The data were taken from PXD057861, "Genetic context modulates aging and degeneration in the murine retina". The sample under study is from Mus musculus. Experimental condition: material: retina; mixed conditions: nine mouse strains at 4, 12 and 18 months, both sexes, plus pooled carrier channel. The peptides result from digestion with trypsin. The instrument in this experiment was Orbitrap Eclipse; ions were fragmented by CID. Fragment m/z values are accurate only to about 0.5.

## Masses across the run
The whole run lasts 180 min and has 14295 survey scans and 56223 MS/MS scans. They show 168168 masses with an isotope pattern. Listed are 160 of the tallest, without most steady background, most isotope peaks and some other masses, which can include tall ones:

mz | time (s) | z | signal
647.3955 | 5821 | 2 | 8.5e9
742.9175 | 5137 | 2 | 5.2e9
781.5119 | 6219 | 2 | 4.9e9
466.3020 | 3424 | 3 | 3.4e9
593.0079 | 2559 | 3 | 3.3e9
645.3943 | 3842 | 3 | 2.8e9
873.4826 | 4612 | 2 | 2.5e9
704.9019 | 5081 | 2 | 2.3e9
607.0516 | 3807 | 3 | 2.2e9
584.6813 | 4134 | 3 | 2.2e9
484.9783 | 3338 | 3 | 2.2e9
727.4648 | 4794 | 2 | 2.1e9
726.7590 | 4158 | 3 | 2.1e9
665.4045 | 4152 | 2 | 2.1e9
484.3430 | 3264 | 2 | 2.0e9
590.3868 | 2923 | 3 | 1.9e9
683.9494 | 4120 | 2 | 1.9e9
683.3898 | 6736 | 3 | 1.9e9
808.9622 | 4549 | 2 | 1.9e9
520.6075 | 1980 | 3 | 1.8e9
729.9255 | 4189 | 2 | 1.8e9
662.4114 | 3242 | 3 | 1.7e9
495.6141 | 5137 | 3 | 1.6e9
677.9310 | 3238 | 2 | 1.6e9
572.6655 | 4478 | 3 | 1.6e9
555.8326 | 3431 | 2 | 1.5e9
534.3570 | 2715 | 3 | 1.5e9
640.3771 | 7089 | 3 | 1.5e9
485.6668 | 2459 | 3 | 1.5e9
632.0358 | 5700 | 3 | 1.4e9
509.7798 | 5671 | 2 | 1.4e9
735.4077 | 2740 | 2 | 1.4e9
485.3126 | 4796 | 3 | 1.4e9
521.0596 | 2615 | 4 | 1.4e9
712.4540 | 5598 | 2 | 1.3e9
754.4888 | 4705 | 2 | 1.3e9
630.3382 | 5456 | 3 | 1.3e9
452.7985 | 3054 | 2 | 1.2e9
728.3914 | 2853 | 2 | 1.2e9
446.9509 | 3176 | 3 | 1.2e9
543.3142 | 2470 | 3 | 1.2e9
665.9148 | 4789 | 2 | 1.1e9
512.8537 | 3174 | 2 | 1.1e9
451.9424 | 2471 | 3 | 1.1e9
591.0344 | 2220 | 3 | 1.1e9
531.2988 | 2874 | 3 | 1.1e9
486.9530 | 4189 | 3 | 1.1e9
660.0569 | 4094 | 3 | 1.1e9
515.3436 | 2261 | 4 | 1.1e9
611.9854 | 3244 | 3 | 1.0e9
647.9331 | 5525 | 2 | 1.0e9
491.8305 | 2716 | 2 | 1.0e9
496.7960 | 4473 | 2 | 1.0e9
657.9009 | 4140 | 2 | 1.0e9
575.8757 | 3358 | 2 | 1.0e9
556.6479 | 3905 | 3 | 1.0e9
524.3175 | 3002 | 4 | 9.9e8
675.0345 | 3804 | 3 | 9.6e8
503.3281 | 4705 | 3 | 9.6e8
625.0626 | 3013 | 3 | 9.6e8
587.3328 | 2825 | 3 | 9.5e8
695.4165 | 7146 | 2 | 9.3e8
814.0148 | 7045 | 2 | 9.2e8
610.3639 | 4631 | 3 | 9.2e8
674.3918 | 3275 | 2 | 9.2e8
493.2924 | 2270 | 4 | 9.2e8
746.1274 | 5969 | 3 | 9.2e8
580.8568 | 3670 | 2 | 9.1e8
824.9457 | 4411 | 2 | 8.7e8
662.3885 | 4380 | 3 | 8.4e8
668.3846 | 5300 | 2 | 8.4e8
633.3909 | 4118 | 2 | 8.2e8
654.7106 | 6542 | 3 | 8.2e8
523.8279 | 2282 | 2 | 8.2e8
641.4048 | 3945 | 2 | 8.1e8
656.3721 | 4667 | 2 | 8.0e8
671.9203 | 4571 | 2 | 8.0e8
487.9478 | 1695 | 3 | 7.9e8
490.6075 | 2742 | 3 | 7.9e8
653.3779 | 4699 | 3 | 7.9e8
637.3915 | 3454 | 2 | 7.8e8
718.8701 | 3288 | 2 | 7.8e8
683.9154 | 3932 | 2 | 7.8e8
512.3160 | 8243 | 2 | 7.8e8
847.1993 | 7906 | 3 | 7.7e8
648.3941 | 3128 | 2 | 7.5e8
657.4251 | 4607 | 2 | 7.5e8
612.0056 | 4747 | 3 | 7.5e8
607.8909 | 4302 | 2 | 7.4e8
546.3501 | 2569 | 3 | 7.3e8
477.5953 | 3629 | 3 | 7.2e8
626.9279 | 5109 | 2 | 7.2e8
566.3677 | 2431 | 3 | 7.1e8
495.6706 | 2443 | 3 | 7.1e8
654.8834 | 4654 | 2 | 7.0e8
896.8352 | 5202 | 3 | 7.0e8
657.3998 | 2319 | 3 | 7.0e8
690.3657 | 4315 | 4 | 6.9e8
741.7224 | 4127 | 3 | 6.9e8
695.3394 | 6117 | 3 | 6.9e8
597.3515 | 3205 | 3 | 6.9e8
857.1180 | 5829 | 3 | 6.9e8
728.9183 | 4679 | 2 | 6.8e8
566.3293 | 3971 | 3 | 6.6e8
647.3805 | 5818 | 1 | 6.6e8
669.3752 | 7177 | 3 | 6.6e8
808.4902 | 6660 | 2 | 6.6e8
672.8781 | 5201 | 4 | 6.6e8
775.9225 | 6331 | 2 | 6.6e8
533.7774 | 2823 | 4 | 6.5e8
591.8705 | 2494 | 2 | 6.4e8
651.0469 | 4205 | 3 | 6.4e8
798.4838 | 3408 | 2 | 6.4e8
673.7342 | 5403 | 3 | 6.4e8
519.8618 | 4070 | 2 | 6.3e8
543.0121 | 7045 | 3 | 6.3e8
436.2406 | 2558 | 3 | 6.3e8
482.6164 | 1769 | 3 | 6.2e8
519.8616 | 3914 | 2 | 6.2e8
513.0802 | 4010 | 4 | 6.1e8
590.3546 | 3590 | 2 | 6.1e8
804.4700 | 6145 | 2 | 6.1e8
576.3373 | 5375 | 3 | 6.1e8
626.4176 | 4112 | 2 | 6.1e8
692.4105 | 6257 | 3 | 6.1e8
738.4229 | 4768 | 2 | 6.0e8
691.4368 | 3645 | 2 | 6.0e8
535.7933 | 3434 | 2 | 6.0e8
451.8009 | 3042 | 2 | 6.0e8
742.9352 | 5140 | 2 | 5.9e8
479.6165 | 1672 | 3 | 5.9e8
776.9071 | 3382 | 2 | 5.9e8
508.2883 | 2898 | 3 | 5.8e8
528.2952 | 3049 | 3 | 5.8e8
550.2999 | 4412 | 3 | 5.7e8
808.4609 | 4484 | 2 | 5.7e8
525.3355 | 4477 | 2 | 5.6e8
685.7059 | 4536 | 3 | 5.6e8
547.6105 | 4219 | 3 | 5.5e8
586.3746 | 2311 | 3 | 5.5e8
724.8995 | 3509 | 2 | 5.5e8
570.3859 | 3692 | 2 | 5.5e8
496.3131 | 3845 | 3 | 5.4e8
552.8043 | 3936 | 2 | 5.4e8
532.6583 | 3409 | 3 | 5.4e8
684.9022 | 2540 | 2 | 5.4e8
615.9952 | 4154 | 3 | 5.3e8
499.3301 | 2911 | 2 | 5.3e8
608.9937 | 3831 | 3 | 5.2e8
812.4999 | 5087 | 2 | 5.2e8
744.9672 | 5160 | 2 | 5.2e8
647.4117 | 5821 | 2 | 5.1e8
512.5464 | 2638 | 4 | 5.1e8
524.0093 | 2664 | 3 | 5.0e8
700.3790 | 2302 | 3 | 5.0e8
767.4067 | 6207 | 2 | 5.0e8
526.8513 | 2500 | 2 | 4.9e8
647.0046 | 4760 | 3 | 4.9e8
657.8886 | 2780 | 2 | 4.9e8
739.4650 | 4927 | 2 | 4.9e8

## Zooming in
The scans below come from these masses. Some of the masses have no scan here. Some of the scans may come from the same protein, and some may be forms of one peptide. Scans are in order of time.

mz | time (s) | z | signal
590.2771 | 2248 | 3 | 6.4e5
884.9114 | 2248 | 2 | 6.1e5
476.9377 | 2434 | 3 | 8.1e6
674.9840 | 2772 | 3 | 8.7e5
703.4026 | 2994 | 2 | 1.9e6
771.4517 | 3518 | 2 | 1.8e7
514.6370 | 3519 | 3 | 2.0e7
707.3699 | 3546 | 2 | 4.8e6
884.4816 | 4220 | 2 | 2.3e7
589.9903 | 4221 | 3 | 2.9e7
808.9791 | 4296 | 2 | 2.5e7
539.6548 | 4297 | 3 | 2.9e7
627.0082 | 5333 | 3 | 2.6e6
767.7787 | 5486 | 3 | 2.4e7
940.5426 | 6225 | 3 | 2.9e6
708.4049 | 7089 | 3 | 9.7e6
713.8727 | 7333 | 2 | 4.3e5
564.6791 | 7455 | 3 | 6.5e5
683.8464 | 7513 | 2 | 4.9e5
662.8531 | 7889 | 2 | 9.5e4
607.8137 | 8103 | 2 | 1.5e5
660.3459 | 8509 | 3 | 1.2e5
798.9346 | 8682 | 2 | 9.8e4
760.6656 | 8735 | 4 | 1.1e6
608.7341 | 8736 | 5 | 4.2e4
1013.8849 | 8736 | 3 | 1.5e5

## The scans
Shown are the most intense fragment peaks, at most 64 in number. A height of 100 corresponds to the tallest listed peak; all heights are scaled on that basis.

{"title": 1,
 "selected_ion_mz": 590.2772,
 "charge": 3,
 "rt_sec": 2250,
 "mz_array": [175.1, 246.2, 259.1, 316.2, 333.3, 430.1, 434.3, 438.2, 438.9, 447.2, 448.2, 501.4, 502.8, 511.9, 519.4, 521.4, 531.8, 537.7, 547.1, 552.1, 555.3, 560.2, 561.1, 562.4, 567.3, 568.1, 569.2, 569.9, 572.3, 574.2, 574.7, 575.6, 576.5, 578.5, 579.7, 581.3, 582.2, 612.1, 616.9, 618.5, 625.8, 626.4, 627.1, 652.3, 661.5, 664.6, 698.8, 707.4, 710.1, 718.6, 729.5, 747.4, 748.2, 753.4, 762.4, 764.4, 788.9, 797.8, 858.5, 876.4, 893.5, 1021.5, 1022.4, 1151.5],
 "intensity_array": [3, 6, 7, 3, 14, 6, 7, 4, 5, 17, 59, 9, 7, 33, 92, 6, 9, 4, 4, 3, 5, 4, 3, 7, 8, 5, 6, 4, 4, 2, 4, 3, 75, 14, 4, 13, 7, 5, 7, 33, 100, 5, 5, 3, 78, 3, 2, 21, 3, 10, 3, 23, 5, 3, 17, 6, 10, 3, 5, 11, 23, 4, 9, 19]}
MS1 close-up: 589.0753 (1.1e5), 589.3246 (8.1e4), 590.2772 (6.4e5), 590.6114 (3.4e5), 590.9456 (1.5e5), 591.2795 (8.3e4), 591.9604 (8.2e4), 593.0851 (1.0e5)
Proposed peptide: [+304.2071]-ESGEGEEEVADSAR
Estimated confidence: 99%
From: Leucine-rich repeat-containing protein 47 (Lrrc47, Q505F5)
Peak labels: 175.1 is y1, 246.2 is y2, 316.2 is y3-NH3, 333.3 is y3, 434.3 is b1, 438.9 is y8 2+, 447.2 is b6 2+, 448.2 is y4, 501.4 is y5-H2O, 511.9 is b7 2+, 519.4 is y5, 521.4 is b2, 531.8 is y10 2+, 567.3 is b8-H2O 2+, 576.5 is b8 2+, 578.5 is b3, 579.7 is b3 13C, 618.5 is y6, 625.8 is b9 2+, 652.3 is b10-H2O 2+, 661.5 is b10 2+, 707.4 is b4, 747.4 is y7, 748.2 is y7 13C, 753.4 is b12-H2O 2+, 762.4 is b12 2+, 764.4 is b5, 788.9 is b13-H2O 2+, 858.5 is y8-H2O, 876.4 is y8, 893.5 is b6, 1022.4 is b7, 1151.5 is b8

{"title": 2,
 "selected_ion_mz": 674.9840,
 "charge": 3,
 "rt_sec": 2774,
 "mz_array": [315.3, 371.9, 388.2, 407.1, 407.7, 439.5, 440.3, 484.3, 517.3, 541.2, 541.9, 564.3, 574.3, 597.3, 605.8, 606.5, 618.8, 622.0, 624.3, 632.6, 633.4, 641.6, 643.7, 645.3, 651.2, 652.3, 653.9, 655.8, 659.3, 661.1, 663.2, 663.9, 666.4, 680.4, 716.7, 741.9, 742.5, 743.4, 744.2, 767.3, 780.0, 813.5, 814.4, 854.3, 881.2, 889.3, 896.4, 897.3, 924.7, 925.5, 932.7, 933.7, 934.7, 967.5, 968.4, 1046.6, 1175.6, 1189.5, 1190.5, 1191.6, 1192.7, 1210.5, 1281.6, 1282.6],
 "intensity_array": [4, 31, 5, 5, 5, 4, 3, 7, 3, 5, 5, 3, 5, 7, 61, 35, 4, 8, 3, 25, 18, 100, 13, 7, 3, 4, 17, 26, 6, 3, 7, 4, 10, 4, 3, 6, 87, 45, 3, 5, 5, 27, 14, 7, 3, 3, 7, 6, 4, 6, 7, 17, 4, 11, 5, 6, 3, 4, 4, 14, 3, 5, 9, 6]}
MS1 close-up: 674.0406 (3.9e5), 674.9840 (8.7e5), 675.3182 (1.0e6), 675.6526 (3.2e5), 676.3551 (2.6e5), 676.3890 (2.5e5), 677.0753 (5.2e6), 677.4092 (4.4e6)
Proposed peptide: [+304.2071]-MDESEANEAPAGEAAAR
Estimated confidence: 99%
From: Oxidation resistance protein 1 (Oxr1, Q4KMM3)
Peak labels: 371.9 is y8 2+, 388.2 is y4, 517.3 is y5, 564.3 is y12 2+, 574.3 is y6, 605.8 is b8 2+, 632.6 is b9-H2O 2+, 641.6 is b9 2+, 645.3 is y7, 652.3 is a3, 680.4 is b3, 742.5 is y8, 743.4 is y8 13C, 767.3 is b4, 813.5 is y9, 814.4 is y9 13C, 896.4 is b5, 967.5 is b6, 968.4 is b6 13C, 1281.6 is b9, 1282.6 is b9 13C

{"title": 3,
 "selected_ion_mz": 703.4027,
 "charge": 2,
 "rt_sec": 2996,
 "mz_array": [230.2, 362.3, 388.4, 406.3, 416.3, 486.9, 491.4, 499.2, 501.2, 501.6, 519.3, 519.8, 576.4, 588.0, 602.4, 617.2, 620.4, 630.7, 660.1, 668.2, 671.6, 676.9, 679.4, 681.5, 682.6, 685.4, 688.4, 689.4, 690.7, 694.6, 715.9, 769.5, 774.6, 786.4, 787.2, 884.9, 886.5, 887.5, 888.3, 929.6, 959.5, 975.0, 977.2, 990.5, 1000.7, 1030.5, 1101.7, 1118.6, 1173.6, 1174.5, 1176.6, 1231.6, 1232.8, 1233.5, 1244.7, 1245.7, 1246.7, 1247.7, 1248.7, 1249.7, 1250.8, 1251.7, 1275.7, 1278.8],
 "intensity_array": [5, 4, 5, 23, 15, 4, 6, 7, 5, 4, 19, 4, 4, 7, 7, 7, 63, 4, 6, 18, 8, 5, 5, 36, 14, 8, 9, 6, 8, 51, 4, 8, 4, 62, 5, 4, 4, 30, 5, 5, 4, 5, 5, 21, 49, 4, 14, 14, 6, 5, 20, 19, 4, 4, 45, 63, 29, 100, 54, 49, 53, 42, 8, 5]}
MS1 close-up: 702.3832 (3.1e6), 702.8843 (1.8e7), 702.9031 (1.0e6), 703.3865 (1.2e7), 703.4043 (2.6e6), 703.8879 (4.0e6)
Proposed peptide: [+304.2071]-TITPGSEQIR
Estimated confidence: 99%
From: Aconitate hydratase, mitochondrial (Aco2, Q99KI0)
Peak labels: 406.3 is b1, 416.3 is y3, 491.4 is a2, 519.3 is b2, 602.4 is b3-H2O, 620.4 is b3, 694.6 is precursor-H2O 2+, 774.6 is b5, 786.4 is y7, 887.5 is y8, 990.5 is b7, 1000.7 is y9, 1101.7 is b8-NH3, 1118.6 is b8, 1231.6 is b9, 1232.8 is b9 13C

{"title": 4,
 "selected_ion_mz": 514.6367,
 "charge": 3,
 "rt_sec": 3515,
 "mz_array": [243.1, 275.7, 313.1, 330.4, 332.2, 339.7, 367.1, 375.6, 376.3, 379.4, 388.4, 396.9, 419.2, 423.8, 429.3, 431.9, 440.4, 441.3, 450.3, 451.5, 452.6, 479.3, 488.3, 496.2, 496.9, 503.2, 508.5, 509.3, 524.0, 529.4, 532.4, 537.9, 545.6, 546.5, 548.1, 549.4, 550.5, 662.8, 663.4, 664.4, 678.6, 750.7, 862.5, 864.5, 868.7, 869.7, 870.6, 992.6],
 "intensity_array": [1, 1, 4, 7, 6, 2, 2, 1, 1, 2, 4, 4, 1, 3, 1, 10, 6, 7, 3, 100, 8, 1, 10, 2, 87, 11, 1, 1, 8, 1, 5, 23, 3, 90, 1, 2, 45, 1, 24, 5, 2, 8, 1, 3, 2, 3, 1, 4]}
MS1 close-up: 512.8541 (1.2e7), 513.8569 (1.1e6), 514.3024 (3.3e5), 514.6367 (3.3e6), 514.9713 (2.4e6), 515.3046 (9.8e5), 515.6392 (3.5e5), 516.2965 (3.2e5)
Proposed peptide: [+304.2071]-NMISNQVK[+304.2071]
Estimated confidence: 99%
From: Complexin-4 (Cplx4, Q80WM3)
Peak labels: 396.9 is y4 2+, 423.8 is b5-H2O 2+, 440.4 is y5 2+, 451.5 is y1, 452.6 is y1 13C, 496.9 is y6 2+ or b6 2+, 546.5 is b7 2+, 550.5 is y2, 663.4 is b3, 664.4 is b3 13C, 750.7 is b4, 864.5 is b5

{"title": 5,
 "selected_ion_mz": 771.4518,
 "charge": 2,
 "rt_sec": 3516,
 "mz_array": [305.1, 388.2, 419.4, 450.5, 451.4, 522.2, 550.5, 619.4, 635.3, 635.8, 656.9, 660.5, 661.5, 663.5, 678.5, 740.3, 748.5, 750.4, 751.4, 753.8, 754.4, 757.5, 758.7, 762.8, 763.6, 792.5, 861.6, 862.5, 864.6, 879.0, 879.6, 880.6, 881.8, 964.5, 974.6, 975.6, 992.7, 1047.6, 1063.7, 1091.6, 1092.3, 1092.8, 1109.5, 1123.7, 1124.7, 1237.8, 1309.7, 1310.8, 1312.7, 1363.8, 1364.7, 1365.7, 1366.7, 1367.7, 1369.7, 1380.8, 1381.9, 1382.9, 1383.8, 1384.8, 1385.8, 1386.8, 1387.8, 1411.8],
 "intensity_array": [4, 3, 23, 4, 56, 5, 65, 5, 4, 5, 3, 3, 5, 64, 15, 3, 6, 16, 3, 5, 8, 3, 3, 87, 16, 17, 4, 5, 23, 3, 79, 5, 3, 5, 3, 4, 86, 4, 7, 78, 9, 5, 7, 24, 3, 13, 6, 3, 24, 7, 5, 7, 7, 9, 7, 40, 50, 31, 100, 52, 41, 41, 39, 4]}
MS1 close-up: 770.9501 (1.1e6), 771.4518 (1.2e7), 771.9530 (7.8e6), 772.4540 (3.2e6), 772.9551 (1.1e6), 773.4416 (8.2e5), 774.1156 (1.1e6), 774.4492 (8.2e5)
The same neutral mass as scan 4, at another charge and at about the same time. The peaks in common include scan 4's b3, b4, b5, y1 and y2.
Proposed peptide: [+304.2071]-NMISNQVK[+304.2071]
Estimated confidence: 99%
From: Complexin-4 (Cplx4, Q80WM3)
Peak labels: 419.4 is b1, 451.4 is y1, 550.5 is y2, 660.5 is y3-H2O, 661.5 is y3-NH3, 663.5 is b3, 678.5 is y3, 750.4 is b4, 751.4 is b4 13C, 762.8 is precursor-H2O 2+, 792.5 is y4, 861.6 is y5-H2O, 862.5 is y5-NH3, 864.6 is b5, 879.6 is y5, 880.6 is y5 13C, 974.6 is b6-H2O, 992.7 is y6, 1063.7 is a7, 1091.6 is b7, 1123.7 is y7, 1124.7 is y7 13C

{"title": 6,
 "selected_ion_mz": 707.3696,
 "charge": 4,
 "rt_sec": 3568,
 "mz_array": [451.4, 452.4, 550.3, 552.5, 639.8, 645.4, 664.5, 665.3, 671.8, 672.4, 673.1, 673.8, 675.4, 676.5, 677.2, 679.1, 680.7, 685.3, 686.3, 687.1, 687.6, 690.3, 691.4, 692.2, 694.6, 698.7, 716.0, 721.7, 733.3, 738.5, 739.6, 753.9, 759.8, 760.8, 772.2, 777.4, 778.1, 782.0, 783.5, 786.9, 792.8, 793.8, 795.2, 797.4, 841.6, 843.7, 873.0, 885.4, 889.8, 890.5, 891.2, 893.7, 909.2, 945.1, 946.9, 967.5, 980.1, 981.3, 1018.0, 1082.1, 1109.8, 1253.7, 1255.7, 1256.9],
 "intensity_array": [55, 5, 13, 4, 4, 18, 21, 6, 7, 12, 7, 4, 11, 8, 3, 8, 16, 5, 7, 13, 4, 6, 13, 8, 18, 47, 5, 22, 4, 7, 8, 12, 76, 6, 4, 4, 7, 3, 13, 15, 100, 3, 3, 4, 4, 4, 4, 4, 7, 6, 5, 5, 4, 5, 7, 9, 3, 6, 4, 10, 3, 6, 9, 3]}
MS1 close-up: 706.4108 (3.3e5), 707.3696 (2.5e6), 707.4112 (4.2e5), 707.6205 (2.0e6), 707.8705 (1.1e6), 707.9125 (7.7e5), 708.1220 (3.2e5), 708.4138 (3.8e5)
Proposed peptide: [+304.2071]-ASSSLGGFEDNFDLQSQSTVK[+304.2071] picked at isotope +1
Estimated confidence: 50%
From: Synaptojanin-1 (Synj1, Q8CHC4), if the peptide is right
Peak labels: 451.4 is y1, 452.4 is y1 13C, 550.3 is b3, 738.5 is y4, 843.7 is y12 2+, 873.0 is b14 2+, 1255.7 is b10

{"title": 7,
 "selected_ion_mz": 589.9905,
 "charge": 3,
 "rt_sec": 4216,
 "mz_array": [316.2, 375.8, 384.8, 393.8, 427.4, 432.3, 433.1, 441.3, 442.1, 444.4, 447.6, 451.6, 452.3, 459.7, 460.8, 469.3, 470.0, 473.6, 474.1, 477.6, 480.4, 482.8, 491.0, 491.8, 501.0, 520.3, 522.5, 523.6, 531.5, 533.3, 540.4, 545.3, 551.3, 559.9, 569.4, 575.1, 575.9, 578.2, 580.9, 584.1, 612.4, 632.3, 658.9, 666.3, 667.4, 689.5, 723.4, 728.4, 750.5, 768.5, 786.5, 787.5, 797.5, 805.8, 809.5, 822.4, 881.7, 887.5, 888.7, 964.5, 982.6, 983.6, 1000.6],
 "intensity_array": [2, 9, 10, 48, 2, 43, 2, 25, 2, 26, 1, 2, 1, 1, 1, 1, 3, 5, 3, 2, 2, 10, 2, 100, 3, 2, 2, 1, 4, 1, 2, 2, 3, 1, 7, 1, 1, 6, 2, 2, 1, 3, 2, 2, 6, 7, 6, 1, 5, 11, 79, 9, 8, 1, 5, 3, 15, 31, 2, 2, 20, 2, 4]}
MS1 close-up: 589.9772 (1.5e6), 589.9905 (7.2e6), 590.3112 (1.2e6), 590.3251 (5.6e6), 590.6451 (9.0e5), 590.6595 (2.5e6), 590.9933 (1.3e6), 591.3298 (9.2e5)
Relative to scan 3, the neutral mass is about 362.16 Da heavier. Shared peaks include that scan's y7, y8 and y9. Moved by the same mass: that scan's b1 to 768.5 (b4 here), b2 to 881.7 (b5 here), b3 to 982.6 (b6 here).
Proposed peptide: [+304.2071]-SQFTITPGSEQIR
Estimated confidence: 99%
From: Aconitate hydratase, mitochondrial (Aco2, Q99KI0)
Peak labels: 384.8 is y7-H2O 2+ or b4 2+, 393.8 is y7 2+, 441.3 is b5 2+, 444.4 is y8 2+, 482.8 is b6-H2O 2+, 491.8 is b6 2+, 501.0 is y9 2+, 531.5 is b7-H2O 2+, 540.4 is b7 2+, 551.3 is y10 2+, 632.3 is y5, 667.4 is b3, 689.5 is y6, 750.5 is b4-H2O, 768.5 is b4, 786.5 is y7, 787.5 is y7 13C, 797.5 is b12 2+, 881.7 is b5, 887.5 is y8, 888.7 is y8 13C, 982.6 is b6, 983.6 is b6 13C, 1000.6 is y9

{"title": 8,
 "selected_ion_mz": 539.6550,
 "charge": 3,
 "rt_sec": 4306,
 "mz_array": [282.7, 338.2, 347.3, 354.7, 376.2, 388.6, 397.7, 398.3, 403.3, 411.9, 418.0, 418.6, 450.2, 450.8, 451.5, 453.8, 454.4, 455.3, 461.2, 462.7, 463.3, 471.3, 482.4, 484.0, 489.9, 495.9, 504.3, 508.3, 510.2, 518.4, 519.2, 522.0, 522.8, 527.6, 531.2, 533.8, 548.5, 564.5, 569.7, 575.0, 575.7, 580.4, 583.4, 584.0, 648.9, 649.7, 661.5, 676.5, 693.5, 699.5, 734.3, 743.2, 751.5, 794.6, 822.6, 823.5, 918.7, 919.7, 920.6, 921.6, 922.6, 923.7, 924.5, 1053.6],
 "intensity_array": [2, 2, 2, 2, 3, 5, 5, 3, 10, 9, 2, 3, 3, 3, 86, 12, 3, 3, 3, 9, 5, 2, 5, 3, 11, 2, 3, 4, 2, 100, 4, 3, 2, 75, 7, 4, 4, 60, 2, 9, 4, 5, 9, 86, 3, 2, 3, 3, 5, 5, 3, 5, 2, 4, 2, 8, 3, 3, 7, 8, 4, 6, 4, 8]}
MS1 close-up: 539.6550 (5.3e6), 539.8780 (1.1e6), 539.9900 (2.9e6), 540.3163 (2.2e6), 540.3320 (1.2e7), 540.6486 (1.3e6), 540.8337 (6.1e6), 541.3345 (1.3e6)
Proposed peptide: [+304.2071]-AQATFTEIK[+304.2071]
Estimated confidence: 99%
From: Complexin-4 (Cplx4, Q80WM3)
Peak labels: 376.2 is b1, 403.3 is b5-H2O 2+, 451.5 is y1, 453.8 is b6-H2O 2+, 462.7 is b6 2+ or y5-H2O 2+, 471.3 is y5 2+, 504.3 is b2, 518.4 is b7-H2O 2+, 522.0 is y6 2+, 527.6 is b7 2+, 564.5 is y2, 575.0 is b8-H2O 2+, 584.0 is b8 2+, 693.5 is y3, 794.6 is y4, 823.5 is b5, 1053.6 is b7

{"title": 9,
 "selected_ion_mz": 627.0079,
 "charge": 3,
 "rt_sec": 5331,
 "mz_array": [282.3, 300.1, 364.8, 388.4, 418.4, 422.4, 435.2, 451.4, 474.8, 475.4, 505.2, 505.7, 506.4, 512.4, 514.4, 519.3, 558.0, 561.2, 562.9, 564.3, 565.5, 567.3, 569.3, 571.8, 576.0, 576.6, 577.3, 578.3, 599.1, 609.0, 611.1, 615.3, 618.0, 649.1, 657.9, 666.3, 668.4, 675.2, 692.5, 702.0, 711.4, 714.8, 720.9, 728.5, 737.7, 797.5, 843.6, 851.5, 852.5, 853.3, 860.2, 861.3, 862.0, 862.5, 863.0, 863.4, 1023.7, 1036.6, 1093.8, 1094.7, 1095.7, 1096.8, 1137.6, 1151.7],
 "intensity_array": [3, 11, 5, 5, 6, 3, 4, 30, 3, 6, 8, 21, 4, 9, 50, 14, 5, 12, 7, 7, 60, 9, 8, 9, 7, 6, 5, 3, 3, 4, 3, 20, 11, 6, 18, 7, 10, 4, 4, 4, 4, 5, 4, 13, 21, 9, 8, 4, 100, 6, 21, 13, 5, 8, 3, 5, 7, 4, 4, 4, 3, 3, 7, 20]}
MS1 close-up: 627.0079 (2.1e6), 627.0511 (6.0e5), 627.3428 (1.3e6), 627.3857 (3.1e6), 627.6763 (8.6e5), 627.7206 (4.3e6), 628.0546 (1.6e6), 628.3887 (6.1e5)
Proposed peptide: [+304.2071]-LTFADPSDYNK[+304.2071]
Estimated confidence: 99%
From: Aconitate hydratase, mitochondrial (Aco2, Q99KI0)
Peak labels: 418.4 is b1, 451.4 is y1, 475.4 is b6 2+, 514.4 is y6 2+, 565.5 is y2, 571.8 is y7 2+, 576.6 is b8 2+, 657.9 is b9 2+, 728.5 is y3, 737.7 is b4, 843.6 is y4, 852.5 is b5, 1036.6 is b7, 1151.7 is b8

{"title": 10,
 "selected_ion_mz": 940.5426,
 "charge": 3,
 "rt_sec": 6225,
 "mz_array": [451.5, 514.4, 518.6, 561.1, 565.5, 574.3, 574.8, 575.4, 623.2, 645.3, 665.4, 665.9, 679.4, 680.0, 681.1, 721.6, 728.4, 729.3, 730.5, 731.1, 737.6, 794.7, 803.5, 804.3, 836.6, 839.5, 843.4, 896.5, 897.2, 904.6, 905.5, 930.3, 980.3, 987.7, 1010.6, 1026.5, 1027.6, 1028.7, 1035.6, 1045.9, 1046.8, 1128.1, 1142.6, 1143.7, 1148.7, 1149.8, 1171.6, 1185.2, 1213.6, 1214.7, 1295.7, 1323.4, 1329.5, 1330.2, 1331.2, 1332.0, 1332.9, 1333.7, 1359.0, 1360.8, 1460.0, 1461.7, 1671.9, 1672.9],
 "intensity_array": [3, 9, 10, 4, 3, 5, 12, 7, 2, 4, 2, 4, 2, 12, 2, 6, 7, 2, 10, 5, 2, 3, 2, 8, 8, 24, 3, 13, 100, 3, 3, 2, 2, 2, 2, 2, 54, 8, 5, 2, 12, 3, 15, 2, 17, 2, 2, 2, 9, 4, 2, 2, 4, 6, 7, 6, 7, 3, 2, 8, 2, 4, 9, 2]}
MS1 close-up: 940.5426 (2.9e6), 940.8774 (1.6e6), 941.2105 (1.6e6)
Relative to scan 9, this peptide measures about 940.60 Da heavier. Recurring here: scan 9's y2, y3, y4 and y6 2+. Shifted by that mass, divided by the ion's charge: scan 9's b1 to 1359.0 (b7 here), b8 2+ to 1046.8 (b14 2+ here), b9 2+ to 1128.1 (b15 2+ here).
Proposed peptide: [+304.2071]-K[+304.2071]QGLLPLTFADPSDYNK[+304.2071]
Estimated confidence: 99%
From: Aconitate hydratase, mitochondrial (Aco2, Q99KI0)
Peak labels: 514.4 is y6 2+, 518.6 is b4 2+, 565.5 is y2, 574.8 is b5 2+, 680.0 is b7 2+, 721.6 is b8-H2O 2+, 728.4 is y3, 729.3 is y3 13C, 730.5 is b8 2+, 737.6 is b1, 804.3 is b9 2+, 836.6 is y12 2+, 839.5 is b10 2+, 843.4 is y4, 897.2 is b11 2+, 904.6 is b3-H2O, 905.5 is b3-NH3, 930.3 is y5, 980.3 is b13-H2O 2+, 1027.6 is y6, 1028.7 is y6 13C, 1035.6 is b4, 1046.8 is b14 2+, 1128.1 is b15 2+, 1142.6 is y7, 1143.7 is y7 13C, 1148.7 is b5, 1149.8 is b5 13C, 1185.2 is b16 2+, 1213.6 is y8, 1214.7 is y8 13C, 1359.0 is b7, 1360.8 is y9, 1460.0 is b8, 1461.7 is y10, 1671.9 is y12, 1672.9 is y12 13C

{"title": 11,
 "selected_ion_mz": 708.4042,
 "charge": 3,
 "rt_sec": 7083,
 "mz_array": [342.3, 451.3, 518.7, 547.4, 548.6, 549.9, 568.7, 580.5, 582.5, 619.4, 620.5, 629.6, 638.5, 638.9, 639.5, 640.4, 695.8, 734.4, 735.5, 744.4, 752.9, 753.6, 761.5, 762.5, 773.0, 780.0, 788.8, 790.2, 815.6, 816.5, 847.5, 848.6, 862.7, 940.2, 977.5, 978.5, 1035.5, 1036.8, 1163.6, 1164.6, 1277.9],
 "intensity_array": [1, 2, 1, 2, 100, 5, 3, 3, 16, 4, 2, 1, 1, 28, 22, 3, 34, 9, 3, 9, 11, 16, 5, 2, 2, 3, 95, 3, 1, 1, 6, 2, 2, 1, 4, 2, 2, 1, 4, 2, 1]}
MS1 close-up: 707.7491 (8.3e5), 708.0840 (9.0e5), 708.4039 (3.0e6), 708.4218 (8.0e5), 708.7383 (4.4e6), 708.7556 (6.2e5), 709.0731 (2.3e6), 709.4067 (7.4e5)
Proposed peptide: [+304.2071]-NQTLTDWLLDAPK[+304.2071]
Estimated confidence: 99%
From: Synaptojanin-1 (Synj1, Q8CHC4)
Peak labels: 451.3 is y1, 548.6 is y2, 582.5 is b7 2+, 619.4 is y3, 620.5 is y3 13C, 638.9 is b8 2+, 695.8 is b9 2+, 734.4 is y4, 735.5 is y4 13C, 744.4 is b4-NH3, 752.9 is b10 2+, 761.5 is b4, 762.5 is b4 13C, 788.8 is y11 2+ or b11 2+, 847.5 is y5, 848.6 is y5 13C, 977.5 is b6, 978.5 is b6 13C, 1163.6 is b7, 1164.6 is b7 13C

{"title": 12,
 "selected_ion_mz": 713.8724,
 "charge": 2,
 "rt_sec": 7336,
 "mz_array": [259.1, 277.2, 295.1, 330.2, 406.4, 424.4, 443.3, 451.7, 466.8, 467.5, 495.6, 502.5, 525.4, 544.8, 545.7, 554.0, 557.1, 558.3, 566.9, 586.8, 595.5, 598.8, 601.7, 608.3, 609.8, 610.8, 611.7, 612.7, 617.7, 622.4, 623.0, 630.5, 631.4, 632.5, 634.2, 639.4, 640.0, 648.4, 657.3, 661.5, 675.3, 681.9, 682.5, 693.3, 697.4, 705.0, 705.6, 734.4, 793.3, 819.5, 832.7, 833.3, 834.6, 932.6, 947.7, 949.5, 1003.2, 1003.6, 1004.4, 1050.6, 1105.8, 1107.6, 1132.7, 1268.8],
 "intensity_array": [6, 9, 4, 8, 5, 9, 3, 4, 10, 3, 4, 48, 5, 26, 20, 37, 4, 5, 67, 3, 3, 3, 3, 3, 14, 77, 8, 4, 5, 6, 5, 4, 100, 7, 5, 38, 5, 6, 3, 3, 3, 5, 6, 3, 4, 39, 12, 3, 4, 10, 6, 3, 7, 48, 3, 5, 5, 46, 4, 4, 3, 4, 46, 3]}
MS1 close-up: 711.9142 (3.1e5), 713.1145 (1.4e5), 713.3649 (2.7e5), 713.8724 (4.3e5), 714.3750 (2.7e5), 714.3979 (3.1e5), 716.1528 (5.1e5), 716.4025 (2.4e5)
Proposed peptide: [+304.2071]-TDIANLAEEF
Estimated confidence: 99%
From: Aconitate hydratase, mitochondrial (Aco2, Q99KI0)
Peak labels: 277.2 is y2-H2O, 295.1 is y2, 406.4 is b1, 424.4 is y3, 608.3 is y5, 705.0 is precursor-H2O 2+, 819.5 is b5, 932.6 is b6, 1003.6 is b7, 1132.7 is b8

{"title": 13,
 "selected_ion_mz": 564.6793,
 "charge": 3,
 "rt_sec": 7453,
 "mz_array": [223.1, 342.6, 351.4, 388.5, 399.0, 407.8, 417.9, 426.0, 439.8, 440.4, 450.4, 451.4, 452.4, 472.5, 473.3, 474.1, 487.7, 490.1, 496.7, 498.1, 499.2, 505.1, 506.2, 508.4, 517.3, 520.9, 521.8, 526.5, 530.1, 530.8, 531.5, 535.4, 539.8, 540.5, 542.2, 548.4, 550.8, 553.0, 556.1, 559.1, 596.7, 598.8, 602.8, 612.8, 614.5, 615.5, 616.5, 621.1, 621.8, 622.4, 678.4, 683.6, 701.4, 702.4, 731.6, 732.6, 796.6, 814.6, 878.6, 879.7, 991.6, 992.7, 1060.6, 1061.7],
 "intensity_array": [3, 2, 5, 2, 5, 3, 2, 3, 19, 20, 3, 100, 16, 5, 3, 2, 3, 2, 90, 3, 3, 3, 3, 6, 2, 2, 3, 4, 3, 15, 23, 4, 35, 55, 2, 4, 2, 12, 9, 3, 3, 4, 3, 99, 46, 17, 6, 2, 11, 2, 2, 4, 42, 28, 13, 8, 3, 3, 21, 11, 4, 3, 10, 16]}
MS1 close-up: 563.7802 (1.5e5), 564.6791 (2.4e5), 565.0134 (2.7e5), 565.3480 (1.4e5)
Proposed peptide: [+304.2071]-LVVDFLSYK[+304.2071]
Estimated confidence: 99%
From: Bcl-2-like protein 1 (Bcl2l1, Q64373)
Peak labels: 351.4 is y3 2+, 407.8 is y4 2+, 439.8 is b5 2+, 451.4 is y1, 452.4 is y1 13C, 496.7 is b6 2+, 539.8 is b7 2+, 612.8 is b8-H2O 2+, 614.5 is y2, 615.5 is y2 13C, 621.8 is b8 2+, 683.6 is y3-H2O, 701.4 is y3, 731.6 is b4, 732.6 is b4 13C, 796.6 is y4-H2O, 814.6 is y4, 878.6 is b5, 879.7 is b5 13C, 991.6 is b6, 1060.6 is b7-H2O

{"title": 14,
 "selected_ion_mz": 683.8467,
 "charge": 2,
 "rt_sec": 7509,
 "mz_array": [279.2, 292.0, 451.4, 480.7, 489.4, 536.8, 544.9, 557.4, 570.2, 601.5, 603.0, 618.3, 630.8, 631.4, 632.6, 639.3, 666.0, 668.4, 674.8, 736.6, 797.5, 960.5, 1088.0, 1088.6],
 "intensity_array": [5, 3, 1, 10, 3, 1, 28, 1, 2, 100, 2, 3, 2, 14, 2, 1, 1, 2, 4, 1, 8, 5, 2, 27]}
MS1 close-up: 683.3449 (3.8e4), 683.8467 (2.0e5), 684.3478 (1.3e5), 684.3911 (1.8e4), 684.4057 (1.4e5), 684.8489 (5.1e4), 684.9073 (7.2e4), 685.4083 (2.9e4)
Proposed peptide: [+304.2071]-FTDEYQLF
Estimated confidence: 99%
From: Calcium/calmodulin-dependent protein kinase type II subunit delta (Camk2d, Q6PHZ2)
Peak labels: 279.2 is y2, 668.4 is b3, 674.8 is precursor-H2O 2+, 797.5 is b4, 960.5 is b5, 1088.6 is b6

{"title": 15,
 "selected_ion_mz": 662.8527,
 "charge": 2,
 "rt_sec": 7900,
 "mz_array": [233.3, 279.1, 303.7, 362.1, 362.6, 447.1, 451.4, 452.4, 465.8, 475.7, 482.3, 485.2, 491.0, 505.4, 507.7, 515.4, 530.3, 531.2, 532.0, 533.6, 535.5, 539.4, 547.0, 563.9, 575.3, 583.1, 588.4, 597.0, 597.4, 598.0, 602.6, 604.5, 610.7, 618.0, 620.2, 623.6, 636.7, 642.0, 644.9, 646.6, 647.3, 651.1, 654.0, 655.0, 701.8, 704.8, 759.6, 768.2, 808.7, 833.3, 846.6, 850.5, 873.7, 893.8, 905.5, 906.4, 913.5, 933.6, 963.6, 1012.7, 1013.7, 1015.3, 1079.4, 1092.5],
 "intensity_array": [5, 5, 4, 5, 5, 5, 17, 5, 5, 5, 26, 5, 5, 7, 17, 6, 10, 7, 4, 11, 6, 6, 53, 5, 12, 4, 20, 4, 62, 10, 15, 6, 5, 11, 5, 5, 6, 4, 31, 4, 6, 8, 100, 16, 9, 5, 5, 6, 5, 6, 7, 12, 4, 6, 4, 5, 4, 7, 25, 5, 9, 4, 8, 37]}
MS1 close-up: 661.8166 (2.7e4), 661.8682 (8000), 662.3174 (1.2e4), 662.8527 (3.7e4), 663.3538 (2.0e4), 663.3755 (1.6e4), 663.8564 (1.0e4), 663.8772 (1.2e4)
Proposed peptide: [+304.2071]-AVEDMLETL
Estimated confidence: 95%
From: ER membrane protein complex subunit 2 (Emc2, Q9CRD2)
Peak labels: 233.3 is y2, 588.4 is y5-H2O, 604.5 is b3, 654.0 is precursor-H2O 2+, 850.5 is y7 or b5, 963.6 is b6, 1092.5 is b7

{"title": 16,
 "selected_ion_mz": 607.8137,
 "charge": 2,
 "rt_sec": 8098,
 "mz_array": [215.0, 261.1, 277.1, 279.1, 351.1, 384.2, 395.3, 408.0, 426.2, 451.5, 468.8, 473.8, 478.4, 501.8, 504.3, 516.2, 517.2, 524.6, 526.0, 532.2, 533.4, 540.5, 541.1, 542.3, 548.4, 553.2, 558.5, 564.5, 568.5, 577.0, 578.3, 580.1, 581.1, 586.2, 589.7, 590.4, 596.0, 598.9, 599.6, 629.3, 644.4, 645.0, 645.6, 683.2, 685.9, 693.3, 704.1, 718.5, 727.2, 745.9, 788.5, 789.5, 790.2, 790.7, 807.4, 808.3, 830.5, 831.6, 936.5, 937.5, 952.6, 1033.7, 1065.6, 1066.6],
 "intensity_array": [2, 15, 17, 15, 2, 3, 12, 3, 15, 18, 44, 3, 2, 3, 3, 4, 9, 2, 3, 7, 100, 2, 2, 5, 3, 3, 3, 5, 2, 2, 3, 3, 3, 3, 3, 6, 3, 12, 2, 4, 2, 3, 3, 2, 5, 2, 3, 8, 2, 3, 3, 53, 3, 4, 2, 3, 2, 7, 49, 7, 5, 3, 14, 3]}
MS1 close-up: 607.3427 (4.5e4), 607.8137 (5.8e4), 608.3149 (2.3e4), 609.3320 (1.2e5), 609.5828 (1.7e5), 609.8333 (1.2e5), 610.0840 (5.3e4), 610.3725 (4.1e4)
Proposed peptide: [+304.2071]-LNWAFEM
Estimated confidence: 98%
From: Hippocalcin-like protein 4 (Hpcal4, Q8BGZ1)
Peak labels: 261.1 is y2-H2O, 279.1 is y2, 426.2 is y3, 504.3 is a2, 598.9 is precursor-H2O 2+, 718.5 is b3, 789.5 is b4, 936.5 is b5, 937.5 is b5 13C, 1065.6 is b6, 1066.6 is b6 13C

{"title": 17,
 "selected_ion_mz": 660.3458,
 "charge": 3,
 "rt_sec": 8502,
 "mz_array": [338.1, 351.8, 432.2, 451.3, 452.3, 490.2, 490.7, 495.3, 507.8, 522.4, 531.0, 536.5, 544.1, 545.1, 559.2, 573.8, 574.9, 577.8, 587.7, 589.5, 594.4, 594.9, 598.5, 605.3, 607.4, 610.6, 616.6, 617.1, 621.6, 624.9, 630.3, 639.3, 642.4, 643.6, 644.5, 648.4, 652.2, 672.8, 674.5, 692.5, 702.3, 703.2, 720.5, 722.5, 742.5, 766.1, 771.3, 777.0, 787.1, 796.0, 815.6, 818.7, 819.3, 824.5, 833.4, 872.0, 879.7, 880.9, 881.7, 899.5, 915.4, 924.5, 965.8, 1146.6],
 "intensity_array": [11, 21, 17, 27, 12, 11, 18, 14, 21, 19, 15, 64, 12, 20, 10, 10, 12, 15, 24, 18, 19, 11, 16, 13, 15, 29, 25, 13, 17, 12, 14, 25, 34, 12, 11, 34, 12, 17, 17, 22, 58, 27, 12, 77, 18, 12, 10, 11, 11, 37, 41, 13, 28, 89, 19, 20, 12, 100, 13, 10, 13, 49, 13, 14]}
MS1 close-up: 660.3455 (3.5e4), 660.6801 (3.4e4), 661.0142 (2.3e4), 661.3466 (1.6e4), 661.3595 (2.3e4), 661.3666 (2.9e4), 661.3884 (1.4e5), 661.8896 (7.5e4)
Proposed peptide: [+304.2071]-ANPDPNTC[+57.0215]LGVFGLSL
Estimated confidence: 90%
From: Transformer-2 protein homolog alpha (Tra2a, Q6PFR5)
Peak labels: 536.5 is y5, 674.5 is y7-H2O or a4, 692.5 is y7, 702.3 is b4, 703.2 is b4 13C, 722.5 is b11 2+, 796.0 is b12 2+, 815.6 is b13-H2O 2+, 824.5 is b13 2+, 880.9 is b14 2+, 924.5 is b15 2+, 965.8 is y9

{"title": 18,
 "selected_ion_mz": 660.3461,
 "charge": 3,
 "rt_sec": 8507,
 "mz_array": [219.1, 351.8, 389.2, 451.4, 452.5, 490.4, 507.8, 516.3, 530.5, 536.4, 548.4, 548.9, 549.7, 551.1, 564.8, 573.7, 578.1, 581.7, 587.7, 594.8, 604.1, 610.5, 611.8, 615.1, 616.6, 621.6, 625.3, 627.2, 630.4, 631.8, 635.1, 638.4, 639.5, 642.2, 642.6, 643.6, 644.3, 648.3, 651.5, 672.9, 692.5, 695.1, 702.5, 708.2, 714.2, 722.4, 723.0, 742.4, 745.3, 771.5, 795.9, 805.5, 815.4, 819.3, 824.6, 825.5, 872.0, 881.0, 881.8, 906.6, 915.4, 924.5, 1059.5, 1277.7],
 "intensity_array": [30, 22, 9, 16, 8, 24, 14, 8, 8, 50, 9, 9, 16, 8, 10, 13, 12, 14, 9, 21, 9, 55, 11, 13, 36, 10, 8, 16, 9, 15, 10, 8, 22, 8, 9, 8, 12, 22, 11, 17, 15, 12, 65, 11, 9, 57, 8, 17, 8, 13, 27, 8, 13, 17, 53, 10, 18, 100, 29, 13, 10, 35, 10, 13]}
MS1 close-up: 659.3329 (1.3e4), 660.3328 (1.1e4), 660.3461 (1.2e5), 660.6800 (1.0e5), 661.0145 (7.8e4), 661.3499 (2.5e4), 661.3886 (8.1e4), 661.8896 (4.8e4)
Same precursor as scan 17 and at about the same time. Shared peaks include that scan's b4, b11 2+, b12 2+, b13 2+, b14 2+, b15 2+, y5 and y7.
Proposed peptide: [+304.2071]-ANPDPNTC[+57.0215]LGVFGLSL
Estimated confidence: 90%
From: Transformer-2 protein homolog alpha (Tra2a, Q6PFR5)
Peak labels: 219.1 is y2, 389.2 is y4, 490.4 is b2, 536.4 is y5, 644.3 is b9 2+, 672.9 is b10 2+, 692.5 is y7, 702.5 is b4, 722.4 is b11 2+, 771.5 is a5, 795.9 is b12 2+, 805.5 is y8, 824.6 is b13 2+, 872.0 is b14-H2O 2+, 881.0 is b14 2+, 924.5 is b15 2+, 1277.7 is y12

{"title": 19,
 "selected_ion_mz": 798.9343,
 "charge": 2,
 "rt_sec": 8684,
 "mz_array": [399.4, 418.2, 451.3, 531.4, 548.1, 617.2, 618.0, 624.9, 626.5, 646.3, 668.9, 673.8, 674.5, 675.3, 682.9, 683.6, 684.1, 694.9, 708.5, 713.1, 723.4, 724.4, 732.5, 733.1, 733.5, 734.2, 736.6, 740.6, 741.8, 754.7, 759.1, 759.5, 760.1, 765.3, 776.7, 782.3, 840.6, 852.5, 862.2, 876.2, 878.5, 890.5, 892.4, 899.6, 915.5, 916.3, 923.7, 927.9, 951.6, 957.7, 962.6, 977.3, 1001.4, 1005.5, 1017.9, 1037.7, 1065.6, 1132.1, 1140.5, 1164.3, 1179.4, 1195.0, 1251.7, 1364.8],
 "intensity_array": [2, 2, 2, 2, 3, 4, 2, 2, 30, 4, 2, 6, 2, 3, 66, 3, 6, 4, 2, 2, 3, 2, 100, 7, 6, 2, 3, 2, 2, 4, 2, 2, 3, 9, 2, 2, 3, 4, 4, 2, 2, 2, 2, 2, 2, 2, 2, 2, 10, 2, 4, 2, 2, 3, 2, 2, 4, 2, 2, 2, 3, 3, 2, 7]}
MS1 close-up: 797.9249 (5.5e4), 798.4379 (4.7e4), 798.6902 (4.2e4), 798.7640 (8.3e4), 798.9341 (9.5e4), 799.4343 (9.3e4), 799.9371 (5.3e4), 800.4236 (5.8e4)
Proposed peptide: [+304.2071]-LTWFVNEGLVD
Estimated confidence: 90%
From: Bifunctional glutamate/proline--tRNA ligase (Eprs1, Q8CGC7)
Peak labels: 418.2 is b1, 646.3 is y6, 852.5 is b4, 951.6 is b5, 1065.6 is b6, 1251.7 is b8, 1364.8 is b9

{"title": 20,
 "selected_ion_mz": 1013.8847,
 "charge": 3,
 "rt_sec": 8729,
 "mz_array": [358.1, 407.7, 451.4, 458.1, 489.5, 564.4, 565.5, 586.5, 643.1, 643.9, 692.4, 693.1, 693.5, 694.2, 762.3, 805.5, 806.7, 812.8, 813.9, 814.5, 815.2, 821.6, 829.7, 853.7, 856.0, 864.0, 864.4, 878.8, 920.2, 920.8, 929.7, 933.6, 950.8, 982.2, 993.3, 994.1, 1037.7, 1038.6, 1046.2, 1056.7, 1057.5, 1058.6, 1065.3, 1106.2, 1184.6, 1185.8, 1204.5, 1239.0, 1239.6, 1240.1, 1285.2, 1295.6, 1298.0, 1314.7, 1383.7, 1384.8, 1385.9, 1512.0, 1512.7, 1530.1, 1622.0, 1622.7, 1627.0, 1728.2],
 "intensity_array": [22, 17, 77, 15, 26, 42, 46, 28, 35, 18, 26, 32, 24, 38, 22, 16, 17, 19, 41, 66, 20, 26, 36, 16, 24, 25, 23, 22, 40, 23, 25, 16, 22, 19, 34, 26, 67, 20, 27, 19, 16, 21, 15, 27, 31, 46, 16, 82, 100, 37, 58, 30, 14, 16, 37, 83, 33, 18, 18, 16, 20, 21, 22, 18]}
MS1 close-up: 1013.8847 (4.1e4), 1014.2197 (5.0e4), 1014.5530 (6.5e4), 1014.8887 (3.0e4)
Proposed peptide: [+304.2071]-LAPEVLEDLVQNTEFSEQELK[+304.2071]
Estimated confidence: 99%
From: Hippocalcin-like protein 4 (Hpcal4, Q8BGZ1)
Peak labels: 451.4 is y1, 489.5 is b2, 564.4 is y2, 586.5 is b3 or b8 2+, 692.4 is b10 2+, 813.9 is b12 2+, 814.5 is b5, 821.6 is y4, 864.0 is b13 2+, 878.8 is y12 2+, 933.6 is y5-NH3, 993.3 is b15-H2O 2+, 1037.7 is y6, 1056.7 is b7, 1184.6 is y7, 1239.0 is b19 2+, 1295.6 is y8-H2O or b20 2+, 1383.7 is b10, 1512.0 is b11

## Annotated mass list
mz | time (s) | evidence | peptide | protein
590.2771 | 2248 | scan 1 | [+304.2071]-ESGEGEEEVADSAR | Lrrc47
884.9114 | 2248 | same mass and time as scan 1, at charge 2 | [+304.2071]-ESGEGEEEVADSAR | Lrrc47
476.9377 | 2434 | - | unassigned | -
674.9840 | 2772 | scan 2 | [+304.2071]-MDESEANEAPAGEAAAR | Oxr1
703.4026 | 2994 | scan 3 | [+304.2071]-TITPGSEQIR | Aco2
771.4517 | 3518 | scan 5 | [+304.2071]-NMISNQVK[+304.2071] | Cplx4
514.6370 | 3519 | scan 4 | [+304.2071]-NMISNQVK[+304.2071] | Cplx4
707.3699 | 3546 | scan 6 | [+304.2071]-ASSSLGGFEDNFDLQSQSTVK[+304.2071] picked at isotope +1 (uncertain) | Synj1, if the peptide is right
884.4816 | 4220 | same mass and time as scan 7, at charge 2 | [+304.2071]-SQFTITPGSEQIR | Aco2
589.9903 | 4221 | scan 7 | [+304.2071]-SQFTITPGSEQIR | Aco2
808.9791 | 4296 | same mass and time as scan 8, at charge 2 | [+304.2071]-AQATFTEIK[+304.2071] | Cplx4
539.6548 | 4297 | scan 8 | [+304.2071]-AQATFTEIK[+304.2071] | Cplx4
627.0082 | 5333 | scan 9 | [+304.2071]-LTFADPSDYNK[+304.2071] | Aco2
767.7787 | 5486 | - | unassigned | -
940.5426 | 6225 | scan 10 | [+304.2071]-K[+304.2071]QGLLPLTFADPSDYNK[+304.2071] | Aco2
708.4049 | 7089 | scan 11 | [+304.2071]-NQTLTDWLLDAPK[+304.2071] | Synj1
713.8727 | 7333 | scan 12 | [+304.2071]-TDIANLAEEF | Aco2
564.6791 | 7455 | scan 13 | [+304.2071]-LVVDFLSYK[+304.2071] | Bcl2l1
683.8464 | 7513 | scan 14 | [+304.2071]-FTDEYQLF | Camk2d
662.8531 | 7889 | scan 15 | [+304.2071]-AVEDMLETL | Emc2
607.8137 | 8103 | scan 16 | [+304.2071]-LNWAFEM | Hpcal4
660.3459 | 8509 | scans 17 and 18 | [+304.2071]-ANPDPNTC[+57.0215]LGVFGLSL | Tra2a
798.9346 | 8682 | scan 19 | [+304.2071]-LTWFVNEGLVD | Eprs1
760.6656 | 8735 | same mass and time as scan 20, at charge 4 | [+304.2071]-LAPEVLEDLVQNTEFSEQELK[+304.2071] | Hpcal4
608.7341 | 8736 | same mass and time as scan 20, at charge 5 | [+304.2071]-LAPEVLEDLVQNTEFSEQELK[+304.2071] | Hpcal4
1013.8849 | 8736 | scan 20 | [+304.2071]-LAPEVLEDLVQNTEFSEQELK[+304.2071] | Hpcal4

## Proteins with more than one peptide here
- Scans 3, 7, 9, 10 and 12: 5 peptides of Aconitate hydratase, mitochondrial (Aco2, Q99KI0). These scans cover residues 313-322, 412-424 and 701-717 of its 780 residues.
- Scans 4, 5 and 8: 2 peptides of Complexin-4 (Cplx4, Q80WM3). These scans cover residues 7-14 and 142-150 of its 160 residues.
- Scans 16 and 20: 2 peptides of Hippocalcin-like protein 4 (Hpcal4, Q8BGZ1). These scans cover residues 8-28 and 101-107 of its 191 residues.